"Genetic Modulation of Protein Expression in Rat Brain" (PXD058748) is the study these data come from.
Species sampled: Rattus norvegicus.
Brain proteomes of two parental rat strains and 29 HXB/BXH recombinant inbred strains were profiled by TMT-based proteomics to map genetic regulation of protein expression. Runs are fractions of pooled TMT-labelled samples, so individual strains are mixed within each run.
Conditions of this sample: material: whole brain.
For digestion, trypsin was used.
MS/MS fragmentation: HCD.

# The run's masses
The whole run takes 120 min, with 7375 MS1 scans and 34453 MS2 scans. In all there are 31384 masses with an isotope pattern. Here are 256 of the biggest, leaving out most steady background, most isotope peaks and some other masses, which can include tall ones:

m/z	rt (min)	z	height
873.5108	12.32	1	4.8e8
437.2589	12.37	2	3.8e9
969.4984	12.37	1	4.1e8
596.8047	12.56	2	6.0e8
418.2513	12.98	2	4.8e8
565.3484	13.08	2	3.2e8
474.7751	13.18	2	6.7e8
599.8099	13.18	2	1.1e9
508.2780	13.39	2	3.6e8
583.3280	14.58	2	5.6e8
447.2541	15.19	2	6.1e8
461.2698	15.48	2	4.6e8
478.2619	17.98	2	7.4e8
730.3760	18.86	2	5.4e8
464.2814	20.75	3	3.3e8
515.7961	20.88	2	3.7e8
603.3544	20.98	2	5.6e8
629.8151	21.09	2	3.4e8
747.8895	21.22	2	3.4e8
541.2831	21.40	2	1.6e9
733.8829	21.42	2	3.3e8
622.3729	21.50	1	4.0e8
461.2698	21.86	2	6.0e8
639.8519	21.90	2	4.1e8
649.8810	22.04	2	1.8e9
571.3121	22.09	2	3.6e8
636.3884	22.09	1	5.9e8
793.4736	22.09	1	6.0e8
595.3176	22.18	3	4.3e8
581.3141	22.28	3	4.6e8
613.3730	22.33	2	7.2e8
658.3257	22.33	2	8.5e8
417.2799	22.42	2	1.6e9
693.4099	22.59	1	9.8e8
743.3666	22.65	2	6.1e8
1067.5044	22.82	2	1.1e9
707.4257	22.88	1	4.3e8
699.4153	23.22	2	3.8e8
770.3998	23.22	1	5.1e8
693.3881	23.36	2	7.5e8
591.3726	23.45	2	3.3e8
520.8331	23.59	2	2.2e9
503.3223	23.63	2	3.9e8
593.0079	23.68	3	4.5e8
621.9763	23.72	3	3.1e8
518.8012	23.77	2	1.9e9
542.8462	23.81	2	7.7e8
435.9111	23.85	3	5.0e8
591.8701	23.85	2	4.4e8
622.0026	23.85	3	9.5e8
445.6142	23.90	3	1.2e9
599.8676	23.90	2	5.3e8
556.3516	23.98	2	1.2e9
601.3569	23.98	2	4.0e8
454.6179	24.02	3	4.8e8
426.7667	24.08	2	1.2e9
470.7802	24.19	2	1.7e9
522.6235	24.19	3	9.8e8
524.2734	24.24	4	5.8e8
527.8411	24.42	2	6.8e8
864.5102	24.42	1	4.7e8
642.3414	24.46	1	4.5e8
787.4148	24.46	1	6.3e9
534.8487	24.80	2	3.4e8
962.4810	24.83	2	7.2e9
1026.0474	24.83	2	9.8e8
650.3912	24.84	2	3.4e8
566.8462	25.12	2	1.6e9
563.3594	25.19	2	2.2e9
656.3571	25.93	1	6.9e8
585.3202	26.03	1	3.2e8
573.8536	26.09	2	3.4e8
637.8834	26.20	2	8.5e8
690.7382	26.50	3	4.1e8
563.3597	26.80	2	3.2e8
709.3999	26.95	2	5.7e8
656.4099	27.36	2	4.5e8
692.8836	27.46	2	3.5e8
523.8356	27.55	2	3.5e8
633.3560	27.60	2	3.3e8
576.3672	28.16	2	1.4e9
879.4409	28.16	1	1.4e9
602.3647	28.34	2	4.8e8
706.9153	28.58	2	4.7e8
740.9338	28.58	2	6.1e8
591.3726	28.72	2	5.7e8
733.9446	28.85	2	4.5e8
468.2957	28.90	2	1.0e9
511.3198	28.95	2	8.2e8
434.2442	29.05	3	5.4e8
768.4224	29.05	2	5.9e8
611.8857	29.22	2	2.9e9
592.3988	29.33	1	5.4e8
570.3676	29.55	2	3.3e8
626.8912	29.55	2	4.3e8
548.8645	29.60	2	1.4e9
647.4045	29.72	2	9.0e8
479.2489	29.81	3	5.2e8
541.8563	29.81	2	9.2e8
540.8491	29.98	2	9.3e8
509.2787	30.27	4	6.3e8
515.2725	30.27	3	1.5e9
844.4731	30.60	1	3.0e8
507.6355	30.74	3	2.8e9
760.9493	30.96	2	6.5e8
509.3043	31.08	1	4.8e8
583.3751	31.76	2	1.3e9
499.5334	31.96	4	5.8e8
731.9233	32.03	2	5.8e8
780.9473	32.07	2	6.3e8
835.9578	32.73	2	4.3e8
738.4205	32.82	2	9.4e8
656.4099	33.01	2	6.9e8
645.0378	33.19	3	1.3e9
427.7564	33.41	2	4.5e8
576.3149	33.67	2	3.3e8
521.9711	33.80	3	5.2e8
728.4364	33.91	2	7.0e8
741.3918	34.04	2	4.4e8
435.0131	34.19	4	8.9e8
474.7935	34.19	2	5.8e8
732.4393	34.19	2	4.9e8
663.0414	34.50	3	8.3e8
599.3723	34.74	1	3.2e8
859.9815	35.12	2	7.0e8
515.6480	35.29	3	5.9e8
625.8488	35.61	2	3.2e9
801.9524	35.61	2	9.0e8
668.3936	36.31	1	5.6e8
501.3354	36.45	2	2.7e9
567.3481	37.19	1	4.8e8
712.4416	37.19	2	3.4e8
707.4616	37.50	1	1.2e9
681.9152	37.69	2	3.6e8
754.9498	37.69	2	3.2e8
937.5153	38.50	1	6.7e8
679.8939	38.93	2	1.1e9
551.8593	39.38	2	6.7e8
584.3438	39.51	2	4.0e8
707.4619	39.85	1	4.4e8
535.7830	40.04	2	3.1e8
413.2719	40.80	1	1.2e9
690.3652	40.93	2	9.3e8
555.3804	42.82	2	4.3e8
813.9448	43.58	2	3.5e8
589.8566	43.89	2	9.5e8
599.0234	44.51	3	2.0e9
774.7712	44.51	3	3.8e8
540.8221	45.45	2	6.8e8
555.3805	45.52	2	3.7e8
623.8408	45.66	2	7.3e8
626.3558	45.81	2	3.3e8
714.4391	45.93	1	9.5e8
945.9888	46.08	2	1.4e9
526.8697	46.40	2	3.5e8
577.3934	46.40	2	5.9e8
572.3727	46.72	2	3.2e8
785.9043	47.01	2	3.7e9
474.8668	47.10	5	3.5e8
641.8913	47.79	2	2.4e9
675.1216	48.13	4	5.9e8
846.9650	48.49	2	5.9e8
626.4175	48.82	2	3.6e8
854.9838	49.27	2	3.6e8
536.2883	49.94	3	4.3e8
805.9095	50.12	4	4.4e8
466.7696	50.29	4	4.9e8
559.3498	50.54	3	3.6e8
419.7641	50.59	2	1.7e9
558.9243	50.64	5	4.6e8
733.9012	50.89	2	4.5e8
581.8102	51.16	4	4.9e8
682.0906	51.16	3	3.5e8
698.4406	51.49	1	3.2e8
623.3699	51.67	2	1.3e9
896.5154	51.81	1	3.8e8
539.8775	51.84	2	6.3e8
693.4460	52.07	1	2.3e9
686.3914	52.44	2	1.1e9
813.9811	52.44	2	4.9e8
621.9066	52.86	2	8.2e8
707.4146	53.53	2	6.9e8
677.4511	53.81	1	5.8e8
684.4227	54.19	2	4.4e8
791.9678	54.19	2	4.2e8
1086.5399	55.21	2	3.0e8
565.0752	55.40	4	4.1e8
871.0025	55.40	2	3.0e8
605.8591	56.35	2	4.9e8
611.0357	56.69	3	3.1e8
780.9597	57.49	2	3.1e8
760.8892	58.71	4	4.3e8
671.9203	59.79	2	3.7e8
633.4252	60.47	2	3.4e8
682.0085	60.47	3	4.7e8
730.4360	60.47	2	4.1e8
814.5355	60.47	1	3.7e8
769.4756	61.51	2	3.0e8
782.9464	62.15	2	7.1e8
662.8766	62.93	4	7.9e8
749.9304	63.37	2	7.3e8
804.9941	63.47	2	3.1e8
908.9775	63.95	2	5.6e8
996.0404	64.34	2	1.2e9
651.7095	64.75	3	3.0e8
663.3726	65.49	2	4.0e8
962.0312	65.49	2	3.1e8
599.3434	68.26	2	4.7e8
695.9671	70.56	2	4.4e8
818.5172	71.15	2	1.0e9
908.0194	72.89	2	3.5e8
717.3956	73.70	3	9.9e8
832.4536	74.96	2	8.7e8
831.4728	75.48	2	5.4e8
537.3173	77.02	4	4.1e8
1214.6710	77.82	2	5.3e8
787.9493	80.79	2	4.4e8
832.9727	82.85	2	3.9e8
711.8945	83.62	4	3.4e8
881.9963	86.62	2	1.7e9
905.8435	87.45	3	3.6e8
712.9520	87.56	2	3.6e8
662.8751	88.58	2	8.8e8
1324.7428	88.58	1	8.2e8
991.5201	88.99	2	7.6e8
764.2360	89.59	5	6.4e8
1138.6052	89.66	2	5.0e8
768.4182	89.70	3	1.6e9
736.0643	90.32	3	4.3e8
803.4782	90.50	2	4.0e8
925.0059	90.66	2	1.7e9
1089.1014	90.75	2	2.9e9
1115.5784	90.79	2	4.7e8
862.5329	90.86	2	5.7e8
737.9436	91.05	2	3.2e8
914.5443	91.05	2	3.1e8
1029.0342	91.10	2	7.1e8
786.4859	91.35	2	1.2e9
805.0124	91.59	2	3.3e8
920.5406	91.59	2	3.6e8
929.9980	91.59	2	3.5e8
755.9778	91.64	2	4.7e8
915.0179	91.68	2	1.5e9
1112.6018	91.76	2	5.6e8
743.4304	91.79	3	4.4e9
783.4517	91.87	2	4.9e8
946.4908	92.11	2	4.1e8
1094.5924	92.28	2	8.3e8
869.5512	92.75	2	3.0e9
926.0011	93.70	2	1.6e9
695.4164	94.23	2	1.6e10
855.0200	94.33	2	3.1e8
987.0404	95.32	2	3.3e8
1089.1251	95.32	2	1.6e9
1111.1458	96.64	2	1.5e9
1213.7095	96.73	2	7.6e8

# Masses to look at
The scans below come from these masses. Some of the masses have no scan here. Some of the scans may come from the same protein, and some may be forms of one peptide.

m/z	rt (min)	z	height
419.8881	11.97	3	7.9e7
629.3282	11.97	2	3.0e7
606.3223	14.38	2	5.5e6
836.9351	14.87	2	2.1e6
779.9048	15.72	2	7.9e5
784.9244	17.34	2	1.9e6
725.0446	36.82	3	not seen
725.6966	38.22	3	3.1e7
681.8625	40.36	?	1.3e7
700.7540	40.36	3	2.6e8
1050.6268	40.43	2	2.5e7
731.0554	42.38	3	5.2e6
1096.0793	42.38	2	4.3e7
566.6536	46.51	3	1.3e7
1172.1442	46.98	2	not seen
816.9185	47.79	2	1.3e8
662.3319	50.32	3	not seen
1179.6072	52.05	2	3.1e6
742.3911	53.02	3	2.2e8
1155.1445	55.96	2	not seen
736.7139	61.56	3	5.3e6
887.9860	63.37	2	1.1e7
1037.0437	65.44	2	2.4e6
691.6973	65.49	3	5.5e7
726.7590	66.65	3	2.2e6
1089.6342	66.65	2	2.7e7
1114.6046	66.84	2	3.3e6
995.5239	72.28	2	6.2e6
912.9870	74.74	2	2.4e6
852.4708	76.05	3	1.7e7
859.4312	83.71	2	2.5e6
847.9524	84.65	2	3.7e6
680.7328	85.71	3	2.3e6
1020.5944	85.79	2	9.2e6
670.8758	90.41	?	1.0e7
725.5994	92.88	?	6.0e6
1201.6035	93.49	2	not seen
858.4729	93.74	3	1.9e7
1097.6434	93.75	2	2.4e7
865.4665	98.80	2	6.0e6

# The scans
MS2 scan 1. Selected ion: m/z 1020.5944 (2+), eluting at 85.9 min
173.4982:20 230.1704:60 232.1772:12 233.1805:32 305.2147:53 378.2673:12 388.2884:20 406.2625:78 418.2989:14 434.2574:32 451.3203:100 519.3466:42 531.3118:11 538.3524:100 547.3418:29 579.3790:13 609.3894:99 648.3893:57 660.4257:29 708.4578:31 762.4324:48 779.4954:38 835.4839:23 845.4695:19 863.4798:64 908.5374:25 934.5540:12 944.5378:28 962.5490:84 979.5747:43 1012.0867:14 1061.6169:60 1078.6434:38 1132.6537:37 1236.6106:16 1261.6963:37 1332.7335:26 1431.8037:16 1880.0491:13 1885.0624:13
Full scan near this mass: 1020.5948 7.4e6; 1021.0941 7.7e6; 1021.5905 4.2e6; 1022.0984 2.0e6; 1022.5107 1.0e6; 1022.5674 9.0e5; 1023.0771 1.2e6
Proposed sequence: [TMTpro]-TLENTVVAEAVASK[TMTpro]
Match probability: 99%
Labelled peaks: tag ion (305.2147), a1 (378.2673), b1 (406.2625), y1 (451.3203), b2 (519.3466), y8-NH3²⁺ (531.3118), y2 (538.3524), y3 (609.3894), b3 (648.3893), y4 (708.4578), b4 (762.4324), y5 (779.4954), a5 (835.4839), b5-H2O (845.4695), b5 (863.4798), y6 (908.5374), a6 (934.5540), b6-H2O (944.5378), b6 (962.5490), y7 (979.5747), p-NH3²⁺ (1012.0867), b7 (1061.6169), y8 (1078.6434), b8 (1132.6537), b9 (1261.6963), b10 (1332.7335), b11 (1431.8037)

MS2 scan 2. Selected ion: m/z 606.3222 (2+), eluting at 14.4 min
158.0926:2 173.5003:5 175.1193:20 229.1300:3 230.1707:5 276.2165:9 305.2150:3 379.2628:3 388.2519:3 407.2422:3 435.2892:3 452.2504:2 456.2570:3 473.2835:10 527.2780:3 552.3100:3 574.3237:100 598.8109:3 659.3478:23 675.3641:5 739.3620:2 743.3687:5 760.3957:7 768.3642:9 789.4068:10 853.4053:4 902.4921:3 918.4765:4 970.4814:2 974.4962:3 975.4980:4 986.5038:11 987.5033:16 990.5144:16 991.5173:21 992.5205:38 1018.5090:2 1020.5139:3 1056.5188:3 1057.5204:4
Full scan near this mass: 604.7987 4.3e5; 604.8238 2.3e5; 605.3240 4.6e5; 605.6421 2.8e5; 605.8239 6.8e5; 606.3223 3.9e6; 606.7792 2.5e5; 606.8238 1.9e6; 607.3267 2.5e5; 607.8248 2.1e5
Proposed sequence: [TMTpro]-M[Oxidation]TGENIAR
Match probability: 99%
Labelled peaks: y1-NH3 (158.0926), y1 (175.1193), y2-NH3 (229.1300), tag ion (305.2150), b1 (452.2504), y4-NH3 (456.2570), y4 (473.2835), p-CH4SO²⁺ (574.3237), y6 (659.3478), b4-CH4SO (675.3641), b4 (739.3620), y7-NH3 (743.3687), y7 (760.3957), b5-CH4SO (789.4068), b5 (853.4053), b6-CH4SO (902.4921)

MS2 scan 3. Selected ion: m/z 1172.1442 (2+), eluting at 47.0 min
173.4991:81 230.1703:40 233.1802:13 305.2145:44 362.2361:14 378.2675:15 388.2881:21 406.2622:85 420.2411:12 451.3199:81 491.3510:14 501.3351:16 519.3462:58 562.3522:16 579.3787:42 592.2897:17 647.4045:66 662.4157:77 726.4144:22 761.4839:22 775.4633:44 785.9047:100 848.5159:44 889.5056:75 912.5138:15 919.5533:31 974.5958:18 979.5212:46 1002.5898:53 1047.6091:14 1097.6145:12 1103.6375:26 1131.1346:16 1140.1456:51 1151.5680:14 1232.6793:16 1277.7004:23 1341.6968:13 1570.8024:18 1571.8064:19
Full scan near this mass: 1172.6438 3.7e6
Proposed sequence: [TMTpro]-TIQQNITEQASVM[Oxidation]QK[TMTpro]
Match probability: 99%
Labelled peaks: tag ion (305.2145), a1 (378.2675), b1 (406.2622), y1 (451.3199), a2 (491.3510), b2-H2O (501.3351), b2 (519.3462), y2-NH3 (562.3522), y2 (579.3787), b3 (647.4045), y3-CH4SO (662.4157), y3 (726.4144), y4-CH4SO (761.4839), b4 (775.4633), y5-CH4SO (848.5159), b5 (889.5056), y5 (912.5138), y6-CH4SO (919.5533), a6 (974.5958), b6 (1002.5898), y7-CH4SO (1047.6091), b7 (1103.6375), p-CH4SO²⁺ (1140.1456), b8 (1232.6793), y9-CH4SO (1277.7004), y9 (1341.6968)

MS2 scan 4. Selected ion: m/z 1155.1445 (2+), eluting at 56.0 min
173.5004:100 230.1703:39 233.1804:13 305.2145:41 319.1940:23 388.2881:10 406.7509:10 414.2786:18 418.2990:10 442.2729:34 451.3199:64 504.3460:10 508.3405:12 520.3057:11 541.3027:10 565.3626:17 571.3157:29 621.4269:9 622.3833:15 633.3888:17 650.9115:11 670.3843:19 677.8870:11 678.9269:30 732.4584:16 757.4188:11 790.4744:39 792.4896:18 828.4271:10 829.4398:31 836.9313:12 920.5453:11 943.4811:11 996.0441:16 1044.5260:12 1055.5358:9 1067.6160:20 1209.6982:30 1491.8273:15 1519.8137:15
Proposed sequence: [TMTpro]-HEVSGETVVFQGGGLGK[TMTpro]
Match probability: 99%
Labelled peaks: tag ion (305.2145), a1 (414.2786), b1 (442.2729), y1 (451.3199), y2 (508.3405), b2 (571.3157), y3 (621.4269), b3 (670.3843), b4 (757.4188), y6 (792.4896), y7 (920.5453), b6 (943.4811), b7 (1044.5260), y8 (1067.6160)

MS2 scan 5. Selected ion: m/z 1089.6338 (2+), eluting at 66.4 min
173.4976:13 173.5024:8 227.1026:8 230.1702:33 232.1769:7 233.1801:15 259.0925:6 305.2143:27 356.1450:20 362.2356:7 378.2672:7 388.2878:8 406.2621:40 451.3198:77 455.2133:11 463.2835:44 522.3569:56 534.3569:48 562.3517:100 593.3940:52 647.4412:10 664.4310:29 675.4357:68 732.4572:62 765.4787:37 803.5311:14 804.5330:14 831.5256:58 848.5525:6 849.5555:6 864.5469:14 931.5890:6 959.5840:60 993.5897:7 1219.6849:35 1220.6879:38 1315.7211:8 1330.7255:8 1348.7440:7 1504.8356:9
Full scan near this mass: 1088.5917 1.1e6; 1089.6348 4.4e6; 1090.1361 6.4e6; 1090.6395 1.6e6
Proposed sequence: [TMTpro]-TGVIGVQPEEVTAAAK[TMTpro]
Match probability: 99%
Labelled peaks: int(PE) (227.1026), int(EE) (259.0925), tag ion (305.2143), int(PEE) (356.1450), a1 (378.2672), b1 (406.2621), y1 (451.3198), int(PEEV) (455.2133), b2 (463.2835), y2 (522.3569), a3 (534.3569), b3 (562.3517), y3 (593.3940), a4 (647.4412), y4 (664.4310), b4 (675.4357), b5 (732.4572), y5 (765.4787), a6 (803.5311), b6 (831.5256), y6 (864.5469), a7 (931.5890), b7 (959.5840), y7 (993.5897), y9 (1219.6849), y9 iso1 (1220.6879), y10-NH3 (1330.7255)

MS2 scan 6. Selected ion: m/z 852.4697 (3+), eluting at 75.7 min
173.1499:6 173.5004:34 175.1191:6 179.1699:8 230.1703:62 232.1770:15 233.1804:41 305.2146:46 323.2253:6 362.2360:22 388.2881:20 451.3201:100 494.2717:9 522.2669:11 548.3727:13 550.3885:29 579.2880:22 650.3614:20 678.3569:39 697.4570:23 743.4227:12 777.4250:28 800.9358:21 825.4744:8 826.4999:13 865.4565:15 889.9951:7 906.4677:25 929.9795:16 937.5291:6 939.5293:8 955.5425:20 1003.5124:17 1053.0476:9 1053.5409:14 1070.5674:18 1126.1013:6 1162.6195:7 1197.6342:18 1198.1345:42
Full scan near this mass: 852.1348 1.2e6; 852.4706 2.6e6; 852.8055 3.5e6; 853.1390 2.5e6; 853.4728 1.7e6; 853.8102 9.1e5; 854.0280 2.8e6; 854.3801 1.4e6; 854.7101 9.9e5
Proposed sequence: [TMTpro]-GC[Carbamidomethyl]GVVEFK[TMTpro]DEEFVK[TMTpro]
Match probability: 99%
Labelled peaks: tag ion (305.2146), b1 (362.2360), y1 (451.3201), a2 (494.2717), b2 (522.2669), y2 (550.3885), b3 (579.2880), a4 (650.3614), b4 (678.3569), y3 (697.4570), b8²⁺ (743.4227), b5 (777.4250), b9²⁺ (800.9358), y8²⁺ (825.4744), y4 (826.4999), b10²⁺ (865.4565), y9²⁺ (889.9951), b6 (906.4677), b11²⁺ (929.9795), y5-H2O (937.5291), y10²⁺ (939.5293), y5 (955.5425), b12²⁺ (1003.5124), b13²⁺ (1053.0476), b7 (1053.5409), y6 (1070.5674)

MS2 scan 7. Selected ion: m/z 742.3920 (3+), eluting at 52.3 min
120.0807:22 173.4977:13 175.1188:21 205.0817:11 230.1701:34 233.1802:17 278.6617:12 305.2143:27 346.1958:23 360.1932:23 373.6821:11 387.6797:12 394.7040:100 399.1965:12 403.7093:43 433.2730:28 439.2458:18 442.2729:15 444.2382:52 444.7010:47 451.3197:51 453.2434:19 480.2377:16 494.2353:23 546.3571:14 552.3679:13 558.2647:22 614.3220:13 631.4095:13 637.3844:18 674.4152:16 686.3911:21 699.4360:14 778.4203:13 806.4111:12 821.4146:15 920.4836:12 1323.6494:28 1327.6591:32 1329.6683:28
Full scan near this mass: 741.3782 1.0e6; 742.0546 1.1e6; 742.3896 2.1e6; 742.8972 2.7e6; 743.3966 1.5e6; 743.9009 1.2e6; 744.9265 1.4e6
Proposed sequence: [TMTpro]-DGHC[Carbamidomethyl]NVQFINVGEK[TMTpro]
Match probability: 99%
Labelled peaks: F immonium (120.0807), tag ion (305.2143), b4²⁺ (387.6797), b5²⁺ (444.7010), y1 (451.3197), b6²⁺ (494.2353), b7²⁺ (558.2647), b3 (614.3220), y3 (637.3844)

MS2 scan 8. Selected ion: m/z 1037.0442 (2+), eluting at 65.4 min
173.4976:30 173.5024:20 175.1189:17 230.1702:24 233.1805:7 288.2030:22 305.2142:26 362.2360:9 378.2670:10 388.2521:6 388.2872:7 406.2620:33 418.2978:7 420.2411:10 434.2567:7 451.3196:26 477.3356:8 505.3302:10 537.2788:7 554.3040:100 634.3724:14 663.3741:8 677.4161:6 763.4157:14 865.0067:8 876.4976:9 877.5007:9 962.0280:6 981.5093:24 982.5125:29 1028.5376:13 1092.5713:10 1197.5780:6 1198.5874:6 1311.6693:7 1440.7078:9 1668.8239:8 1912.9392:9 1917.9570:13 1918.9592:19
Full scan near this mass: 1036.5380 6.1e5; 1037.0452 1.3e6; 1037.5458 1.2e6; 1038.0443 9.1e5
Proposed sequence: [TMTpro]-TVEELTDLQADHELR
Match probability: 99%
Labelled peaks: y1 (175.1189), y2 (288.2030), tag ion (305.2142), a1 (378.2670), b1 (406.2620), a2 (477.3356), b2 (505.3302), y4-NH3 (537.2788), y4 (554.3040), b3 (634.3724), b4 (763.4157), b5 (876.4976), b5 iso1 (877.5007), y8 (981.5093), y8 iso1 (982.5125), p-NH3²⁺ (1028.5376), b7 (1092.5713), y10 (1197.5780), y10 iso1 (1198.5874)

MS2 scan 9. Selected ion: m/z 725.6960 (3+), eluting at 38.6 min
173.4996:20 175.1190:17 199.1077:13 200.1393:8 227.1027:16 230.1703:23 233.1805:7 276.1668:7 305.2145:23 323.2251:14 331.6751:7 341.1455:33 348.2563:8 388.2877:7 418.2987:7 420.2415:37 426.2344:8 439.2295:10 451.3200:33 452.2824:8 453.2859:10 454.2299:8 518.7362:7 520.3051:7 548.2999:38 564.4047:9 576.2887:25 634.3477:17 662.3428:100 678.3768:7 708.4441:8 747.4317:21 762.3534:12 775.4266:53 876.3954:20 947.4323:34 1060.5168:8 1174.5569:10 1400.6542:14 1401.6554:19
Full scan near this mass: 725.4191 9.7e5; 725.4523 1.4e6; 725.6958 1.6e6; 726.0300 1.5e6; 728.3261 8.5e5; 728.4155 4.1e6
Proposed sequence: [TMTpro]-DQNLPENIANGEHYTR
Match probability: 99%
Labelled peaks: y1 (175.1190), int(PE-CO) (199.1077), int(PE) (227.1027), y2 (276.1668), tag ion (305.2145), int(PEN) (341.1455), b1 (420.2415), y3 (439.2295), int(NLPE) (454.2299), a2 (520.3051), b2 (548.2999), y4 (576.2887), a3 (634.3477), b3 (662.3428), a4 (747.4317), y6 (762.3534), b4 (775.4266), y7 (876.3954), y8 (947.4323), y9 (1060.5168), y10 (1174.5569), y12 (1400.6542), y12 iso1 (1401.6554)

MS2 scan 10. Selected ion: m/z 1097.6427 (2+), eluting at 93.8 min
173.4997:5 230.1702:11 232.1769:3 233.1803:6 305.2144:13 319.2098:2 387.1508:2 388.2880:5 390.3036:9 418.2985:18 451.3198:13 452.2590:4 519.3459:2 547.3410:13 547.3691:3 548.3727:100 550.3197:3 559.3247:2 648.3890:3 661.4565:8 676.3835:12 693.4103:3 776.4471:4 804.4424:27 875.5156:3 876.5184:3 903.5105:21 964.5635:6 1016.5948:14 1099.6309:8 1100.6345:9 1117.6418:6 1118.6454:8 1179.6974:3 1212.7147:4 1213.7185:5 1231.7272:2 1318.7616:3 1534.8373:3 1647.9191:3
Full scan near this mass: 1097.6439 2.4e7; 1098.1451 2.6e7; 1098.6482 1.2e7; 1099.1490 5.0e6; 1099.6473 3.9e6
Proposed sequence: [TMTpro]-LEEQVLTISSEIPK[TMTpro]
Match probability: 99%
Labelled peaks: tag ion (305.2144), int(EEQ) (387.1508), a1 (390.3036), b1 (418.2985), y1 (451.3198), a2 (519.3459), b2 (547.3410), y2 (548.3727), a3 (648.3890), y3 (661.4565), b3 (676.3835), a4 (776.4471), b4 (804.4424), a5 (875.5156), a5 iso1 (876.5184), b5 (903.5105), y6 (964.5635), b6 (1016.5948), b7-H2O (1099.6309), b7-H2O iso1 (1100.6345), b7 (1117.6418), b7 iso1 (1118.6454), b8-H2O (1212.7147), b8-H2O iso1 (1213.7185)

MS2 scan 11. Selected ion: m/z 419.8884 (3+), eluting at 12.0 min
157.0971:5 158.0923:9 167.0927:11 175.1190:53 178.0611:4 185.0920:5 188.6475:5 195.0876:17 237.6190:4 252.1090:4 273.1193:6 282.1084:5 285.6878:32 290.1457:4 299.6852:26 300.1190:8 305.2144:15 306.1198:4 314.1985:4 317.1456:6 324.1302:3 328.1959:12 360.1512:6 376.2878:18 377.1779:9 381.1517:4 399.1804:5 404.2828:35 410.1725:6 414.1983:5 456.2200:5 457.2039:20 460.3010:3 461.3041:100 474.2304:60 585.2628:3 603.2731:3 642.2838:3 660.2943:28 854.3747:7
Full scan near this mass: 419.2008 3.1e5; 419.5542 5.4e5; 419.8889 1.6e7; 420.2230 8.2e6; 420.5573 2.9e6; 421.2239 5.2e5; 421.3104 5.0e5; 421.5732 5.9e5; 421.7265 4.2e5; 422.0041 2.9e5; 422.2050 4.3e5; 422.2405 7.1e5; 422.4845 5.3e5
Proposed sequence: [TMTpro]-VGHGEPSDR
Match probability: 99%
Labelled peaks: int(PS-CO) (157.0971), y1-NH3 (158.0923), int(GH-CO) (167.0927), y1 (175.1190), int(PS) (185.0920), int(GH) (195.0876), y4²⁺ (237.6190), int(GHG) (252.1090), y2-NH3 (273.1193), int(PSD-H2O) (282.1084), y2 (290.1457), b3²⁺ (299.6852), int(PSD) (300.1190), tag ion (305.2144), int(HGE-H2O) (306.1198), int(HGE) (324.1302), b4²⁺ (328.1959), y3-NH3 (360.1512), a1 (376.2878), y3 (377.1779), int(GHGE) (381.1517), y7²⁺ (399.1804), b1 (404.2828), y4-H2O (456.2200), y4-NH3 (457.2039), b2 (461.3041), y4 (474.2304), y5-H2O (585.2628), y5 (603.2731), y6-H2O (642.2838), y6 (660.2943), y8 (854.3747)

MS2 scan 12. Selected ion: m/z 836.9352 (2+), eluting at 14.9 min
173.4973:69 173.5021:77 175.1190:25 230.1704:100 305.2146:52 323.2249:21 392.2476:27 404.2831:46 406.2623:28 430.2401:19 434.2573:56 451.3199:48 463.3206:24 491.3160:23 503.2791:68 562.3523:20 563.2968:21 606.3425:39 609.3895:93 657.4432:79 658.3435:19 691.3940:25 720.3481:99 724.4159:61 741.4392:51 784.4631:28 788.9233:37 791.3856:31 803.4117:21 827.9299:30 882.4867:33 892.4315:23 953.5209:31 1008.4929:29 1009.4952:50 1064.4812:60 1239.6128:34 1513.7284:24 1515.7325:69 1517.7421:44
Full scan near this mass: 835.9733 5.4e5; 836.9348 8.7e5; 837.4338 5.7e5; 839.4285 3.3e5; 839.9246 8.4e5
Proposed sequence: [TMTpro]-EGNDATGDGTK[TMTpro]
Match probability: 99%
Labelled peaks: tag ion (305.2146), a1 (406.2623), b1 (434.2573), y1 (451.3199), y3 (609.3895), b4 (720.3481), y4 (724.4159), b5 (791.3856), p-H2O²⁺ (827.9299), y6 (882.4867), b6 (892.4315), y7 (953.5209), b8 (1064.4812), y10 (1239.6128)

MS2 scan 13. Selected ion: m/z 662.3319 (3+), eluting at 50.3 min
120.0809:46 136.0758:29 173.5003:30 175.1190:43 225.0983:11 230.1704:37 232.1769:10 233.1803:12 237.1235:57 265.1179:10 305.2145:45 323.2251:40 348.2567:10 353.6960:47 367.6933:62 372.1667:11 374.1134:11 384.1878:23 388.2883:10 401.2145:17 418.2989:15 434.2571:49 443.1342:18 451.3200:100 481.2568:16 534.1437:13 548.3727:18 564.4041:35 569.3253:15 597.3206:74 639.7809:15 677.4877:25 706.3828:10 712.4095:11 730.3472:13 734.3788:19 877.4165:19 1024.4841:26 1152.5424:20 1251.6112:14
Proposed sequence: [TMTpro]-EYHVQFFSNQPER
Match probability: 99%
Labelled peaks: F immonium (120.0809), Y immonium (136.0758), y1 (175.1190), tag ion (305.2145), b3²⁺ (367.6933), y3-NH3 (384.1878), y3 (401.2145), b1 (434.2571), b5²⁺ (481.2568), a2 (569.3253), b2 (597.3206), a3 (706.3828), y6 (730.3472), b3 (734.3788), y7 (877.4165), y8 (1024.4841), y9 (1152.5424), y10 (1251.6112)

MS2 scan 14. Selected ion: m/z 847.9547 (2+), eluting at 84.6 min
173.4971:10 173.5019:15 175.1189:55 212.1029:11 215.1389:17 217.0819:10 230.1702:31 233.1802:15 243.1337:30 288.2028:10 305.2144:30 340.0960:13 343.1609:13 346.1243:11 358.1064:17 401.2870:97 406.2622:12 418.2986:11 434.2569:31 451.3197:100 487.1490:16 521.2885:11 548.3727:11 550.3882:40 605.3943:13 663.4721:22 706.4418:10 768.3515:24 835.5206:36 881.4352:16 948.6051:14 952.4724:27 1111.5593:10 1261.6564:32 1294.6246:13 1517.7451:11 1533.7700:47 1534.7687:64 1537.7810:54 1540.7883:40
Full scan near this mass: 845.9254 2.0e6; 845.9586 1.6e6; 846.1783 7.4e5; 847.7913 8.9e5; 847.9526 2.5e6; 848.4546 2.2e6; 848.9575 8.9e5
Proposed sequence: [TMTpro]-ESSC[Carbamidomethyl]LALNDLLR
Match probability: 99%
Labelled peaks: y1 (175.1189), y2 (288.2028), tag ion (305.2144), int(LND) (343.1609), y3 (401.2870), a1 (406.2622), b1 (434.2569), b2 (521.2885), b4 (768.3515), b5 (881.4352), b6 (952.4724), y11 (1261.6564), b9 (1294.6246)

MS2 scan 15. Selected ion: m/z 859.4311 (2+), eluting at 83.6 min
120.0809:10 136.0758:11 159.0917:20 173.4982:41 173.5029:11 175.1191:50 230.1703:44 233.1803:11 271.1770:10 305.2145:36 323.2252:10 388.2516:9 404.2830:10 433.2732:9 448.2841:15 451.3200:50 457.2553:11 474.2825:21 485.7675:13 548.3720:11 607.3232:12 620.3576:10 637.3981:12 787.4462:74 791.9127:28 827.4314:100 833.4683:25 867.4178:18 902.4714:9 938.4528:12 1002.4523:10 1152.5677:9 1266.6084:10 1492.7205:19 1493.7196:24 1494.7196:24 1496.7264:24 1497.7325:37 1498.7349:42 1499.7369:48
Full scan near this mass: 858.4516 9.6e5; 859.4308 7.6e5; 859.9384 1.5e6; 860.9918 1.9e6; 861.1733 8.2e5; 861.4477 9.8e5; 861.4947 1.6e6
Proposed sequence: [TMTpro]-M[Oxidation]NYSDAIEWLR
Match probability: 99%
Labelled peaks: Y immonium (136.0758), W immonium (159.0917), y1 (175.1191), y2-NH3 (271.1770), tag ion (305.2145), y3-NH3 (457.2553), y3 (474.2825), y6 (787.4462), p-CH4SO²⁺ (827.4314), b5-CH4SO (867.4178), y7 (902.4714), b6-CH4SO (938.4528), b6 (1002.4523), y9 (1152.5677), y10 (1266.6084)

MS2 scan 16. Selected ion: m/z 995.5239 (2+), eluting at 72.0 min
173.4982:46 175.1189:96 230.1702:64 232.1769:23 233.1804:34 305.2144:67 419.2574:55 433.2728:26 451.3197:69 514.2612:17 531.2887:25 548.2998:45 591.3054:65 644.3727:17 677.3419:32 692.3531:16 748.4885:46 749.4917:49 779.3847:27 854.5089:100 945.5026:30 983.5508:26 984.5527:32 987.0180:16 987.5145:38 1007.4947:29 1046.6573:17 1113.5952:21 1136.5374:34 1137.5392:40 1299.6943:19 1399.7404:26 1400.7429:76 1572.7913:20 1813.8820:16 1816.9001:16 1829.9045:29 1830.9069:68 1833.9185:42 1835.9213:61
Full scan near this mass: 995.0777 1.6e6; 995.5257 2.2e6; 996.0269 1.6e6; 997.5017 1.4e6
Proposed sequence: [TMTpro]-NGDTSVEEPLLNLER
Match probability: 99%
Labelled peaks: y1 (175.1189), tag ion (305.2144), b1 (419.2574), y4-NH3 (514.2612), y4 (531.2887), b3 (591.3054), y5 (644.3727), b4 (692.3531), b5 (779.3847), y7 (854.5089), y8 (983.5508), p-NH3²⁺ (987.0180), p-NH3²⁺ iso1 (987.5145), b7 (1007.4947), b8 (1136.5374), b8 iso1 (1137.5392), y12 (1399.7404)

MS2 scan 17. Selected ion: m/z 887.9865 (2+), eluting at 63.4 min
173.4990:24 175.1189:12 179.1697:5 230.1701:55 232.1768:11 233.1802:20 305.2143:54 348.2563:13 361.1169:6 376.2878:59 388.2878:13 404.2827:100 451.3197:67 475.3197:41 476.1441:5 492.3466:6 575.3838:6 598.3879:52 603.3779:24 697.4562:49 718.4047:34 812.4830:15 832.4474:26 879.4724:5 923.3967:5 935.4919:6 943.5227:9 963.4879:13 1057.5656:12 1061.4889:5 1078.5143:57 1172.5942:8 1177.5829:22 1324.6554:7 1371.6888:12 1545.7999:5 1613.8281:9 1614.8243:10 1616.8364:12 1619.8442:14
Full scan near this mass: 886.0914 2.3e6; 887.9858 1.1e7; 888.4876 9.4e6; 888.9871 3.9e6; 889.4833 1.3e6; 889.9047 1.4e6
Proposed sequence: [TMTpro]-VAQDNMDVFK[TMTpro]
Match probability: 99%
Labelled peaks: tag ion (305.2143), int(DNM) (361.1169), a1 (376.2878), b1 (404.2827), y1 (451.3197), b2 (475.3197), int(DNMD) (476.1441), a3 (575.3838), y2 (598.3879), b3 (603.3779), y3 (697.4562), b4 (718.4047), y4 (812.4830), b5 (832.4474), p-NH3²⁺ (879.4724), a6 (935.4919), y5 (943.5227), b6 (963.4879), y6 (1057.5656), b7-NH3 (1061.4889), b7 (1078.5143), y7 (1172.5942), b8 (1177.5829), b9 (1324.6554), y9 (1371.6888)

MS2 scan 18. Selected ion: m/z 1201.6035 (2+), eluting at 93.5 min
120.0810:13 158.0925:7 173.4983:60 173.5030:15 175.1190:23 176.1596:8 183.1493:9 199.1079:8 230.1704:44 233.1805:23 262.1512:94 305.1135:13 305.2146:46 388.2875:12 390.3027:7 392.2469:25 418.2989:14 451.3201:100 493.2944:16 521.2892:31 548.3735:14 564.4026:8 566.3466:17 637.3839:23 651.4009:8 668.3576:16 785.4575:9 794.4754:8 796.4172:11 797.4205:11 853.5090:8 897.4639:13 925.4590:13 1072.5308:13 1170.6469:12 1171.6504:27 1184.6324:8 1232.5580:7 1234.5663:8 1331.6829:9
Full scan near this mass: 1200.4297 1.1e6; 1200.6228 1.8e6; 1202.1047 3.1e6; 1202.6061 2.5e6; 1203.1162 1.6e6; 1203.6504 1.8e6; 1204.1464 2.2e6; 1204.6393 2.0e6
Proposed sequence: [TMTpro]-SEFQEFC[Carbamidomethyl]PTILQQLDSR
Match probability: 99%
Labelled peaks: F immonium (120.0810), y1-NH3 (158.0925), y1 (175.1190), y2 (262.1512), tag ion (305.2146), b1 (392.2469), a2 (493.2944), b2 (521.2892), b3 (668.3576), b4 (796.4172), b4 iso1 (797.4205), a5 (897.4639), b5 (925.4590), b6 (1072.5308), y10 (1170.6469), b7 (1232.5580)

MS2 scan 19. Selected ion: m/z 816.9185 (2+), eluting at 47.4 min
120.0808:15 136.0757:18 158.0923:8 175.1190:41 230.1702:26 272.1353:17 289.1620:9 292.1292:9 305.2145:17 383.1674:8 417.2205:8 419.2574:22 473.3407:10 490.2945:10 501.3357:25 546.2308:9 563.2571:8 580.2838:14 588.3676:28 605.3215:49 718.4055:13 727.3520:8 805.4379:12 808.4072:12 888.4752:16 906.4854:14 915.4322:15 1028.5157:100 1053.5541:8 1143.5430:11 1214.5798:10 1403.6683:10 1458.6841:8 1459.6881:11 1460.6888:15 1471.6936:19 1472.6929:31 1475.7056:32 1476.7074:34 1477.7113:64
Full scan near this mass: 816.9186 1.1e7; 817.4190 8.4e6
Proposed sequence: [TMTpro]-NADLSTFYQNR
Match probability: 99%
Labelled peaks: F immonium (120.0808), Y immonium (136.0757), y1-NH3 (158.0923), y1 (175.1190), y2-NH3 (272.1353), y2 (289.1620), int(YQ) (292.1292), tag ion (305.2145), y3 (417.2205), b1 (419.2574), b2 (490.2945), y4-NH3 (563.2571), y4 (580.2838), b3 (605.3215), b4 (718.4055), y5 (727.3520), b5 (805.4379), p-NH3²⁺ (808.4072), b6-H2O (888.4752), b6 (906.4854), y7 (915.4322), y8 (1028.5157), b7 (1053.5541), y9 (1143.5430), y10 (1214.5798)

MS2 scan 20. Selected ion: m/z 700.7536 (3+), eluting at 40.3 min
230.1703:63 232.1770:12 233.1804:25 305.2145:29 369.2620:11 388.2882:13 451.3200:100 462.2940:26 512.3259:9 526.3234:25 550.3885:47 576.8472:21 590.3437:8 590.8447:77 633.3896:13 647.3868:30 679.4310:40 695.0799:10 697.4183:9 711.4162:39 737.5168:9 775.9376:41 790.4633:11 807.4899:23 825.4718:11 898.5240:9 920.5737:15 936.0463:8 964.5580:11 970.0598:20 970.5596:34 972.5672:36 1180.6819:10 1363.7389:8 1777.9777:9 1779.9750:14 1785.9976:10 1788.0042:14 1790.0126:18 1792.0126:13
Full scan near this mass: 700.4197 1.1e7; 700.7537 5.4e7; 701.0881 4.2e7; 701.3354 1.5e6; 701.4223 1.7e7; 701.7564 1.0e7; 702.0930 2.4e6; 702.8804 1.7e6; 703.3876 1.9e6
Proposed sequence: [TMTpro]-K[TMTpro]GEQELQEVK[TMTpro]
Match probability: 99%
Labelled peaks: tag ion (305.2145), b1²⁺ (369.2620), y1 (451.3200), b3²⁺ (462.2940), b4²⁺ (526.3234), y2 (550.3885), b5²⁺ (590.8447), b6²⁺ (647.3868), y3 (679.4310), p-NH3³⁺ (695.0799), b7²⁺ (711.4162), b1 (737.5168), b8²⁺ (775.9376), y4-NH3 (790.4633), y4 (807.4899), b9²⁺ (825.4718), y5 (920.5737), b5 (1180.6819), y9 (1363.7389)

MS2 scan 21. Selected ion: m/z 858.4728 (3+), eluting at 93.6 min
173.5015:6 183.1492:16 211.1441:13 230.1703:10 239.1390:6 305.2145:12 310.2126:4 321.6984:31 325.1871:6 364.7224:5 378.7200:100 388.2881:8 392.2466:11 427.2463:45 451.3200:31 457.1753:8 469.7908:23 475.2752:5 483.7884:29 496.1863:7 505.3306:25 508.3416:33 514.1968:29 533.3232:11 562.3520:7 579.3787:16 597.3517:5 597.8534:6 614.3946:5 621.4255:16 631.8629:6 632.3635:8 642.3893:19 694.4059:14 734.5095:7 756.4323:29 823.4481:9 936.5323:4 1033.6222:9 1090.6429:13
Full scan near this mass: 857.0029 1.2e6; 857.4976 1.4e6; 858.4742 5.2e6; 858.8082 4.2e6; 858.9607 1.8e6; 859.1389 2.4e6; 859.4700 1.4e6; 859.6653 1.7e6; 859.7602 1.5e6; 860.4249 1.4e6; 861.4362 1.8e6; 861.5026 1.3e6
Proposed sequence: [TMTpro]-SLHNPIVQSLEDLEDQK[TMTpro]
Match probability: 99%
Labelled peaks: int(PI-CO) (183.1492), int(PI) (211.1441), tag ion (305.2145), int(PIV) (310.2126), b3²⁺ (321.6984), int(NPI) (325.1871), b4²⁺ (378.7200), b1 (392.2466), b5²⁺ (427.2463), y1 (451.3200), b6-NH3²⁺ (475.2752), b6²⁺ (483.7884), b2 (505.3306), b7²⁺ (533.3232), y2-NH3 (562.3520), y2 (579.3787), b8²⁺ (597.3517), b8²⁺ iso1 (597.8534), a3 (614.3946), b9-H2O²⁺ (631.8629), b9-H2O²⁺ iso1 (632.3635), b3 (642.3893), y3 (694.4059), b4 (756.4323), y4 (823.4481), y5 (936.5323)

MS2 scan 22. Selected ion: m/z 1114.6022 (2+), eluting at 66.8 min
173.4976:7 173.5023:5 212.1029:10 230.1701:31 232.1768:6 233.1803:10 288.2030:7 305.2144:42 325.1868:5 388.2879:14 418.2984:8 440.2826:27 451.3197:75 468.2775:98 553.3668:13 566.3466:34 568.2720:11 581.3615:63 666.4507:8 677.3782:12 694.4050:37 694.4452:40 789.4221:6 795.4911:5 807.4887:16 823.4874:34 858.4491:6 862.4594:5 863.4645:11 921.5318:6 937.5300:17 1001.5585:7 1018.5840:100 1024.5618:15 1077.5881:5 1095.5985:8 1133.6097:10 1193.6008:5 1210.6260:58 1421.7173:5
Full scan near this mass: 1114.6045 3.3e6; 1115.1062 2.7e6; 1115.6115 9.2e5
Proposed sequence: [TMTpro]-YLLENSADPNIQDK[TMTpro]
Match probability: 99%
Labelled peaks: int(PN) (212.1029), tag ion (305.2144), int(PNI) (325.1868), a1 (440.2826), y1 (451.3197), b1 (468.2775), a2 (553.3668), y2 (566.3466), int(PNIQD) (568.2720), b2 (581.3615), a3 (666.4507), y3-NH3 (677.3782), y3 (694.4050), b3 (694.4452), a4 (795.4911), y4 (807.4887), b4 (823.4874), y5 (921.5318), b5 (937.5300), y6-NH3 (1001.5585), y6 (1018.5840), b6 (1024.5618), b7-H2O (1077.5881), b7 (1095.5985), y7 (1133.6097), b8-NH3 (1193.6008), b8 (1210.6260), b10 (1421.7173)

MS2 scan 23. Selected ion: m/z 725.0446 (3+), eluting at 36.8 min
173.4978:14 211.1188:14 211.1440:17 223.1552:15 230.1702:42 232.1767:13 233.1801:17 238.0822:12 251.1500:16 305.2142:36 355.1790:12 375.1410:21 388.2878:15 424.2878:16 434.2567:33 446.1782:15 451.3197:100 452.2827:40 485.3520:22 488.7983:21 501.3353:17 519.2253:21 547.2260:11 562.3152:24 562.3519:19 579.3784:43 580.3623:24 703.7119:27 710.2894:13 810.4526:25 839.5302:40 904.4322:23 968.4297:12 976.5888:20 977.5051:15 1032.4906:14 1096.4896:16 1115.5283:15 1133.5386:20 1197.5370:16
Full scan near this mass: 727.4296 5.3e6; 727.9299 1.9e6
Proposed sequence: [TMTpro]-EQM[Oxidation]GSDQTHLFQK[TMTpro]
Match probability: 99%
Labelled peaks: tag ion (305.2142), b1 (434.2567), y1 (451.3197), y5²⁺ (488.7983), b2 (562.3152), y2-NH3 (562.3519), y2 (579.3784), p-CH4SO³⁺ (703.7119), y4 (839.5302), b6-CH4SO (904.4322), b6 (968.4297), y5 (976.5888), b7-CH4SO (1032.4906), b7 (1096.4896), b8-CH4SO (1133.5386), b8 (1197.5370)

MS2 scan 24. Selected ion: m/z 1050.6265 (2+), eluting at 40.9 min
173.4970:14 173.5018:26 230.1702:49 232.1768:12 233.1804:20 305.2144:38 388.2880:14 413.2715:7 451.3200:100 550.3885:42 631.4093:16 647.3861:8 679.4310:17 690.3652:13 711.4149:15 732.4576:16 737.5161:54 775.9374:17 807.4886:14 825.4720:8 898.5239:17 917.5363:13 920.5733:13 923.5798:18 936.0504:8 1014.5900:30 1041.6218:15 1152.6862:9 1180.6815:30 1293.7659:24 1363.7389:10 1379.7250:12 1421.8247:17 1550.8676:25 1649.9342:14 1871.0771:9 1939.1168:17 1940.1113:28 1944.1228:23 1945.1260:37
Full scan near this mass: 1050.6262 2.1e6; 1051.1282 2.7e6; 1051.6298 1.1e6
The same neutral mass as scan 20, in a different charge state. The peaks in common include scan 20's b8²⁺, b9²⁺, y1, y2, y3, y4, y5 and y9.
Proposed sequence: [TMTpro]-K[TMTpro]GEQELQEVK[TMTpro]
Match probability: 99%
Labelled peaks: tag ion (305.2144), y1 (451.3200), y2 (550.3885), b6²⁺ (647.3861), y3 (679.4310), b7²⁺ (711.4149), b1 (737.5161), b8²⁺ (775.9374), y4 (807.4886), b9²⁺ (825.4720), y5 (920.5733), b3 (923.5798), p-H2O²⁺ (1041.6218), a5 (1152.6862), b5 (1180.6815), b6 (1293.7659), y9 (1363.7389), b7 (1421.8247), b8 (1550.8676), b9 (1649.9342)

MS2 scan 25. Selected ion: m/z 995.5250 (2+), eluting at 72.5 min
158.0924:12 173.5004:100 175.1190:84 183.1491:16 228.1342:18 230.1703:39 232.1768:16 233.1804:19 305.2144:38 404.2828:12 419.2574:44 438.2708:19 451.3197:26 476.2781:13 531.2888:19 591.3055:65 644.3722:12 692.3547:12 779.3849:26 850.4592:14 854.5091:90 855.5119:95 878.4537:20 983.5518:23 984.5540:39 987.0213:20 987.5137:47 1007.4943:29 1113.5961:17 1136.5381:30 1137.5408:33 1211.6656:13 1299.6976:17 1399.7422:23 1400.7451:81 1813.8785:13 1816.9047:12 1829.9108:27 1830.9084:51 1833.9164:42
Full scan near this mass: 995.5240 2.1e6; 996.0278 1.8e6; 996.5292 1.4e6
Same precursor as scan 16 and at about the same time. The peaks in common include that scan's b7, b8, y1, y4, y5, y7, y8 and y12.
Proposed sequence: [TMTpro]-NGDTSVEEPLLNLER
Match probability: 99%
Labelled peaks: y1-NH3 (158.0924), y1 (175.1190), int(LN) (228.1342), tag ion (305.2144), b1 (419.2574), int(PLLN) (438.2708), b2 (476.2781), y4 (531.2888), b3 (591.3055), y5 (644.3722), b4 (692.3547), b5 (779.3849), a6 (850.4592), y7 (854.5091), y7 iso1 (855.5119), b6 (878.4537), y8 (983.5518), b7 (1007.4943), b8 (1136.5381), b8 iso1 (1137.5408), y10 (1211.6656), y12 (1399.7422)

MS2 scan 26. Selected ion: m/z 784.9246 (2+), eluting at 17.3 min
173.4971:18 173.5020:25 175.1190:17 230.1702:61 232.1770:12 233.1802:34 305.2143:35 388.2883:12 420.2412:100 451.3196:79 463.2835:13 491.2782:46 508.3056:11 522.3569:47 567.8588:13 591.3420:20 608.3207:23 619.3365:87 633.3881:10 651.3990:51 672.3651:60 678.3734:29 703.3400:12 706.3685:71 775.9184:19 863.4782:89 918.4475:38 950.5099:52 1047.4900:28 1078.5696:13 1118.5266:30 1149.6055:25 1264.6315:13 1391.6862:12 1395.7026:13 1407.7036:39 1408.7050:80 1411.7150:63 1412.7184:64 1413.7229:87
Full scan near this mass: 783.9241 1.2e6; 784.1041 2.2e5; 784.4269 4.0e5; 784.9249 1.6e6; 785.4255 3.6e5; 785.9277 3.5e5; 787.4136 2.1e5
Proposed sequence: [TMTpro]-DAQSPDEAK[TMTpro]
Match probability: 99%
Labelled peaks: tag ion (305.2143), b1 (420.2412), y1 (451.3196), a2 (463.2835), b2 (491.2782), y2 (522.3569), a3 (591.3420), b3 (619.3365), y3-H2O (633.3881), y3 (651.3990), a4 (678.3734), b4 (706.3685), p-H2O²⁺ (775.9184), y5 (863.4782), b6 (918.4475), y6 (950.5099), b7 (1047.4900), y7 (1078.5696), b8 (1118.5266), y8 (1149.6055)

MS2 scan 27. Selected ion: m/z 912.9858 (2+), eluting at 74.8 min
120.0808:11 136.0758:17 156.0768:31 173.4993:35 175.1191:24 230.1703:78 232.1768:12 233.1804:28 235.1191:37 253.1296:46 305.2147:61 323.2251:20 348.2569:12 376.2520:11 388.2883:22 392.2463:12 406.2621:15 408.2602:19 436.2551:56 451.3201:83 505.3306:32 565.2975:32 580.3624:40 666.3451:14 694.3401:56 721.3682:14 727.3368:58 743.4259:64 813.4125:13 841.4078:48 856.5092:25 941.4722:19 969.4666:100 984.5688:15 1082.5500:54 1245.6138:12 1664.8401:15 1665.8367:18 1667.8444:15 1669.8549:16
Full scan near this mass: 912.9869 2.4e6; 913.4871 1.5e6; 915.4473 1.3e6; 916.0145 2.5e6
Proposed sequence: [TMTpro]-MEEFQIYEK[TMTpro]
Match probability: 99%
Labelled peaks: F immonium (120.0808), Y immonium (136.0758), tag ion (305.2147), a1 (408.2602), b1 (436.2551), y1 (451.3201), b2 (565.2975), y2 (580.3624), a3 (666.3451), b3 (694.3401), y3 (743.4259), a4 (813.4125), b4 (841.4078), y4 (856.5092), a5 (941.4722), b5 (969.4666), y5 (984.5688), b6 (1082.5500), b7 (1245.6138)

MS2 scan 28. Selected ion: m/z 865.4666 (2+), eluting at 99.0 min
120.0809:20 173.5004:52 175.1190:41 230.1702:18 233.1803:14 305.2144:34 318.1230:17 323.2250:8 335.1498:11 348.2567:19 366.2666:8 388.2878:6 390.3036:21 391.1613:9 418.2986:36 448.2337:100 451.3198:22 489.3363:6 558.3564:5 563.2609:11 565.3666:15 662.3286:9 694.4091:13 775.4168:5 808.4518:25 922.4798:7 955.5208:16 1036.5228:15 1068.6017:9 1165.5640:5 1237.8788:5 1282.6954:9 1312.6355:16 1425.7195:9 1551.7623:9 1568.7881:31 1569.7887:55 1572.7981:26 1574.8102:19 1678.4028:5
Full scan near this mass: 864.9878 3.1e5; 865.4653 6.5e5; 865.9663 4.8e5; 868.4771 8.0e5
Proposed sequence: [TMTpro]-LFENFLVDIC[Carbamidomethyl]R
Match probability: 99%
Labelled peaks: F immonium (120.0809), y1 (175.1190), tag ion (305.2144), y2-NH3 (318.1230), y2 (335.1498), a1 (390.3036), int(FEN) (391.1613), b1 (418.2986), y3 (448.2337), y4 (563.2609), b2 (565.3666), y5 (662.3286), b3 (694.4091), y6 (775.4168), b4 (808.4518), y7 (922.4798), b5 (955.5208), y8 (1036.5228), b6 (1068.6017), y9 (1165.5640), b8 (1282.6954), y10 (1312.6355)

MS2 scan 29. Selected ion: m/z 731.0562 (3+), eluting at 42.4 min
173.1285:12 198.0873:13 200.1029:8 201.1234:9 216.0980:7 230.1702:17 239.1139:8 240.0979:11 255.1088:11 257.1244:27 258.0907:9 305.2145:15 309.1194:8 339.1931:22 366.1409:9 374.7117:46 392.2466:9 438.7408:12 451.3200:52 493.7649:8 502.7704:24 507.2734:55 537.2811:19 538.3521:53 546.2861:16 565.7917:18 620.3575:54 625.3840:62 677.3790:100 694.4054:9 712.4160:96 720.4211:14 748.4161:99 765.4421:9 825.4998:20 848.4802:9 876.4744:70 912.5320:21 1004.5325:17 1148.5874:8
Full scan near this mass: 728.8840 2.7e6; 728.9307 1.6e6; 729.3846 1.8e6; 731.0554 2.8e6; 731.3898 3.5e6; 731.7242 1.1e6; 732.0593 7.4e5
Proposed sequence: [TMTpro]-SDIGAQQSGMSLSSSK[TMTpro]
Match probability: 99%
Labelled peaks: int(SL-CO) (173.1285), int(QS-H2O) (198.0873), int(AQ) (200.1029), int(SL) (201.1234), int(QS) (216.0980), int(QQ) (257.1244), tag ion (305.2145), b1 (392.2466), y1 (451.3200), b2 (507.2734), y2 (538.3521), b3 (620.3575), y3 (625.3840), b4 (677.3790), y4-H2O (694.4054), y4 (712.4160), a5 (720.4211), b5 (748.4161), y5 (825.4998), a6 (848.4802), b6 (876.4744), y6 (912.5320), b7 (1004.5325), b9 (1148.5874)

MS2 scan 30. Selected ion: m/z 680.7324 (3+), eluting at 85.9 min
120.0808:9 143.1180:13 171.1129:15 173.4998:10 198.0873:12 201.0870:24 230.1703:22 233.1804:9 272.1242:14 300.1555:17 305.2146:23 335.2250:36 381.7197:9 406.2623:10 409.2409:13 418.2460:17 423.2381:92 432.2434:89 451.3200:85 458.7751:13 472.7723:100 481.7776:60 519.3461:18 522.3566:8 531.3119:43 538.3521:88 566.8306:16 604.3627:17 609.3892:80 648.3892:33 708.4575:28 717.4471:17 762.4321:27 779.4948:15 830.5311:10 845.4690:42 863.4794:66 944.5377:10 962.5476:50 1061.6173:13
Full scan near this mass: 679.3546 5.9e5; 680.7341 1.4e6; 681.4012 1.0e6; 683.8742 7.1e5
The same neutral mass as scan 1, at another charge and at about the same time. Recurring here: that scan's b5, b6, b7, y1, y2, y3, y4 and y5.
Proposed sequence: [TMTpro]-TLENTVVAEAVASK[TMTpro]
Match probability: 99%
Labelled peaks: int(VA-CO) (143.1180), int(VA) (171.1129), int(AE) (201.0870), int(AEA) (272.1242), int(VAE) (300.1555), tag ion (305.2146), b1 (406.2623), y1 (451.3200), y7-NH3²⁺ (481.7776), b2 (519.3461), y8-NH3²⁺ (531.3119), y2 (538.3521), y3 (609.3892), b3 (648.3892), y4 (708.4575), b4 (762.4321), y5 (779.4948), b5-H2O (845.4690), b5 (863.4794), b6-H2O (944.5377), b6 (962.5476), b7 (1061.6173)

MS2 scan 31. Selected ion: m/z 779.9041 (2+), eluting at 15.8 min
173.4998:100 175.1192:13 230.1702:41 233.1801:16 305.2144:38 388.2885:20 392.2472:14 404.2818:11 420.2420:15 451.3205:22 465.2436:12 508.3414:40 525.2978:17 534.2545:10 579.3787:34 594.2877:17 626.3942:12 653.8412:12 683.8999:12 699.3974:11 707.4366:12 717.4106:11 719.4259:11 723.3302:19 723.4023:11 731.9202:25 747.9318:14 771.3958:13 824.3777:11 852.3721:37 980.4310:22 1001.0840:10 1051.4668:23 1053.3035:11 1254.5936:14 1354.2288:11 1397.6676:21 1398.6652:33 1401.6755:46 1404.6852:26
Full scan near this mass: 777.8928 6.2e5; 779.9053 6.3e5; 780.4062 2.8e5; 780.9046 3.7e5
Proposed sequence: [TMTpro]-C[Carbamidomethyl]EEEQAGK[TMTpro]
Match probability: 99%
Labelled peaks: tag ion (305.2144), y1 (451.3205), b1 (465.2436), y2 (508.3414), y3 (579.3787), b2 (594.2877), y4 (707.4366), b3 (723.3302), p-NH3²⁺ (771.3958), a4 (824.3777), b4 (852.3721), b5 (980.4310), b6 (1051.4668)

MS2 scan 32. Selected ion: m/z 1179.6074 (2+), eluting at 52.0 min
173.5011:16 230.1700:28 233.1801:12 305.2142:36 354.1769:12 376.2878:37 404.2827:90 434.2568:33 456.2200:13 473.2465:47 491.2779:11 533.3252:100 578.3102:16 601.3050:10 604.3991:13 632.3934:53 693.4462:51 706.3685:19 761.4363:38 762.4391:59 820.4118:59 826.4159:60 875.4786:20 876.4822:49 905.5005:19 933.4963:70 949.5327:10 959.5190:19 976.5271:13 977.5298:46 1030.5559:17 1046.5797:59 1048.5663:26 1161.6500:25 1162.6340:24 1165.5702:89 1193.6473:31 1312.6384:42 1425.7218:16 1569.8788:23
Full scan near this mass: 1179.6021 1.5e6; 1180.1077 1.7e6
Proposed sequence: [TMTpro]-EGSQNLLFPNQPQQPNSR
Match probability: 99%
Labelled peaks: tag ion (305.2142), int(QPQ) (354.1769), b1 (434.2568), y4-NH3 (456.2200), y4 (473.2465), b2 (491.2779), b3 (578.3102), y5 (601.3050), b4 (706.3685), b5 (820.4118), y7 (826.4159), a6 (905.5005), b6 (933.4963), b7 (1046.5797), y10 (1165.5702), b8 (1193.6473), y11 (1312.6384), y12 (1425.7218)

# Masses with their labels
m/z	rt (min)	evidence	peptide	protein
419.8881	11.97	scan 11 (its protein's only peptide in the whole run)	[TMTpro]-VGHGEPSDR	Hsdl2 (rests on one peptide)
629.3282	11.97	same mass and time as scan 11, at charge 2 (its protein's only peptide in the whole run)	[TMTpro]-VGHGEPSDR	Hsdl2 (rests on one peptide)
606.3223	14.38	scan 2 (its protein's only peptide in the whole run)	[TMTpro]-M[Oxidation]TGENIAR	Nipal3 (rests on one peptide)
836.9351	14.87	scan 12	[TMTpro]-EGNDATGDGTK[TMTpro]	Nars1
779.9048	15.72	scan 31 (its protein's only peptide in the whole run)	[TMTpro]-C[Carbamidomethyl]EEEQAGK[TMTpro]	Rasgrf2 (rests on one peptide)
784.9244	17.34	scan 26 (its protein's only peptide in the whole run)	[TMTpro]-DAQSPDEAK[TMTpro]	Pds5a (rests on one peptide)
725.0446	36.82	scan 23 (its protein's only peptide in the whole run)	[TMTpro]-EQM[Oxidation]GSDQTHLFQK[TMTpro]	Avl9 (rests on one peptide)
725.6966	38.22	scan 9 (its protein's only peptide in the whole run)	[TMTpro]-DQNLPENIANGEHYTR	Slc22a23 (rests on one peptide)
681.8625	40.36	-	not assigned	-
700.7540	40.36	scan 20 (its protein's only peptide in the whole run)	[TMTpro]-K[TMTpro]GEQELQEVK[TMTpro]	Slc1a4 (rests on one peptide)
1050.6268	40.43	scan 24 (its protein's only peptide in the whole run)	[TMTpro]-K[TMTpro]GEQELQEVK[TMTpro]	Slc1a4 (rests on one peptide)
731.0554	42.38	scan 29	[TMTpro]-SDIGAQQSGMSLSSSK[TMTpro]	Septin8
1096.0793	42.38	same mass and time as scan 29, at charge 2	[TMTpro]-SDIGAQQSGMSLSSSK[TMTpro]	Septin8
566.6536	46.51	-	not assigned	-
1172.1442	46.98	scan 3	[TMTpro]-TIQQNITEQASVM[Oxidation]QK[TMTpro]	Vcpip1
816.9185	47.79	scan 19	[TMTpro]-NADLSTFYQNR	Tomm70
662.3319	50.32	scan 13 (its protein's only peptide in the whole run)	[TMTpro]-EYHVQFFSNQPER	Nsd3 (rests on one peptide)
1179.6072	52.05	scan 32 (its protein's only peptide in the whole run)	[TMTpro]-EGSQNLLFPNQPQQPNSR	Robo2 (rests on one peptide)
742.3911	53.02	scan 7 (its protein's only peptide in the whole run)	[TMTpro]-DGHC[Carbamidomethyl]NVQFINVGEK[TMTpro]	Kcnj2 (rests on one peptide)
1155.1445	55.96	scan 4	[TMTpro]-HEVSGETVVFQGGGLGK[TMTpro]	Ecpas
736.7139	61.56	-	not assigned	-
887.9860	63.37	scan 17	[TMTpro]-VAQDNMDVFK[TMTpro]	Ctnna2
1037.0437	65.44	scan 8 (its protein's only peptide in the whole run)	[TMTpro]-TVEELTDLQADHELR	Cfap418 (rests on one peptide)
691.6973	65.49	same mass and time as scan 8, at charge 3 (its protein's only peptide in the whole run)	[TMTpro]-TVEELTDLQADHELR	Cfap418 (rests on one peptide)
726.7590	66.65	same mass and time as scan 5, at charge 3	[TMTpro]-TGVIGVQPEEVTAAAK[TMTpro]	Vcpip1
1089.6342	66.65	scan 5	[TMTpro]-TGVIGVQPEEVTAAAK[TMTpro]	Vcpip1
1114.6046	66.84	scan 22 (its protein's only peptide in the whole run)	[TMTpro]-YLLENSADPNIQDK[TMTpro]	Ankrd34b (rests on one peptide)
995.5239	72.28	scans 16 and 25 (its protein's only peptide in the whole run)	[TMTpro]-NGDTSVEEPLLNLER	Mrps34 (rests on one peptide)
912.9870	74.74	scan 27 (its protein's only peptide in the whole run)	[TMTpro]-MEEFQIYEK[TMTpro]	Mcf2l (rests on one peptide)
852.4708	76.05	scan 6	[TMTpro]-GC[Carbamidomethyl]GVVEFK[TMTpro]DEEFVK[TMTpro]	Myef2
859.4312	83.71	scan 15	[TMTpro]-M[Oxidation]NYSDAIEWLR	Nars1
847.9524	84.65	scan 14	[TMTpro]-ESSC[Carbamidomethyl]LALNDLLR	Ecpas
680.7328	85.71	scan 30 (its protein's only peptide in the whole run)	[TMTpro]-TLENTVVAEAVASK[TMTpro]	Dgkh (rests on one peptide)
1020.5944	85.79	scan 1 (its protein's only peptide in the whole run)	[TMTpro]-TLENTVVAEAVASK[TMTpro]	Dgkh (rests on one peptide)
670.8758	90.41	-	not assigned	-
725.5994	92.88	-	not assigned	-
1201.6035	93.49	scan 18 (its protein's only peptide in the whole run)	[TMTpro]-SEFQEFC[Carbamidomethyl]PTILQQLDSR	Slc39a14 (rests on one peptide)
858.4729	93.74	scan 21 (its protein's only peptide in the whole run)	[TMTpro]-SLHNPIVQSLEDLEDQK[TMTpro]	Kazn (rests on one peptide)
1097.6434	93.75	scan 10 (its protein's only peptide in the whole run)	[TMTpro]-LEEQVLTISSEIPK[TMTpro]	Rint1 (rests on one peptide)
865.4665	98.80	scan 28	[TMTpro]-LFENFLVDIC[Carbamidomethyl]R	Itpr1

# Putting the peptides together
- Scans 3 and 5: 2 peptides of Deubiquitinating protein VCPIP1 (Vcpip1, Q8CF97). These scans cover residues 442-457 and 714-728 of its 1221 residues.
- Scans 4 and 14: 2 peptides of Ecm29 proteasome adaptor and scaffold (Ecpas, A0A8I6A123). These scans cover residues 1079-1095 and 1219-1230 of its 1884 residues.
- Scans 12 and 15: 2 peptides of Asparagine--tRNA ligase, cytoplasmic (Nars1, F1LPV0). These scans cover residues 23-33 and 402-412 of its 559 residues.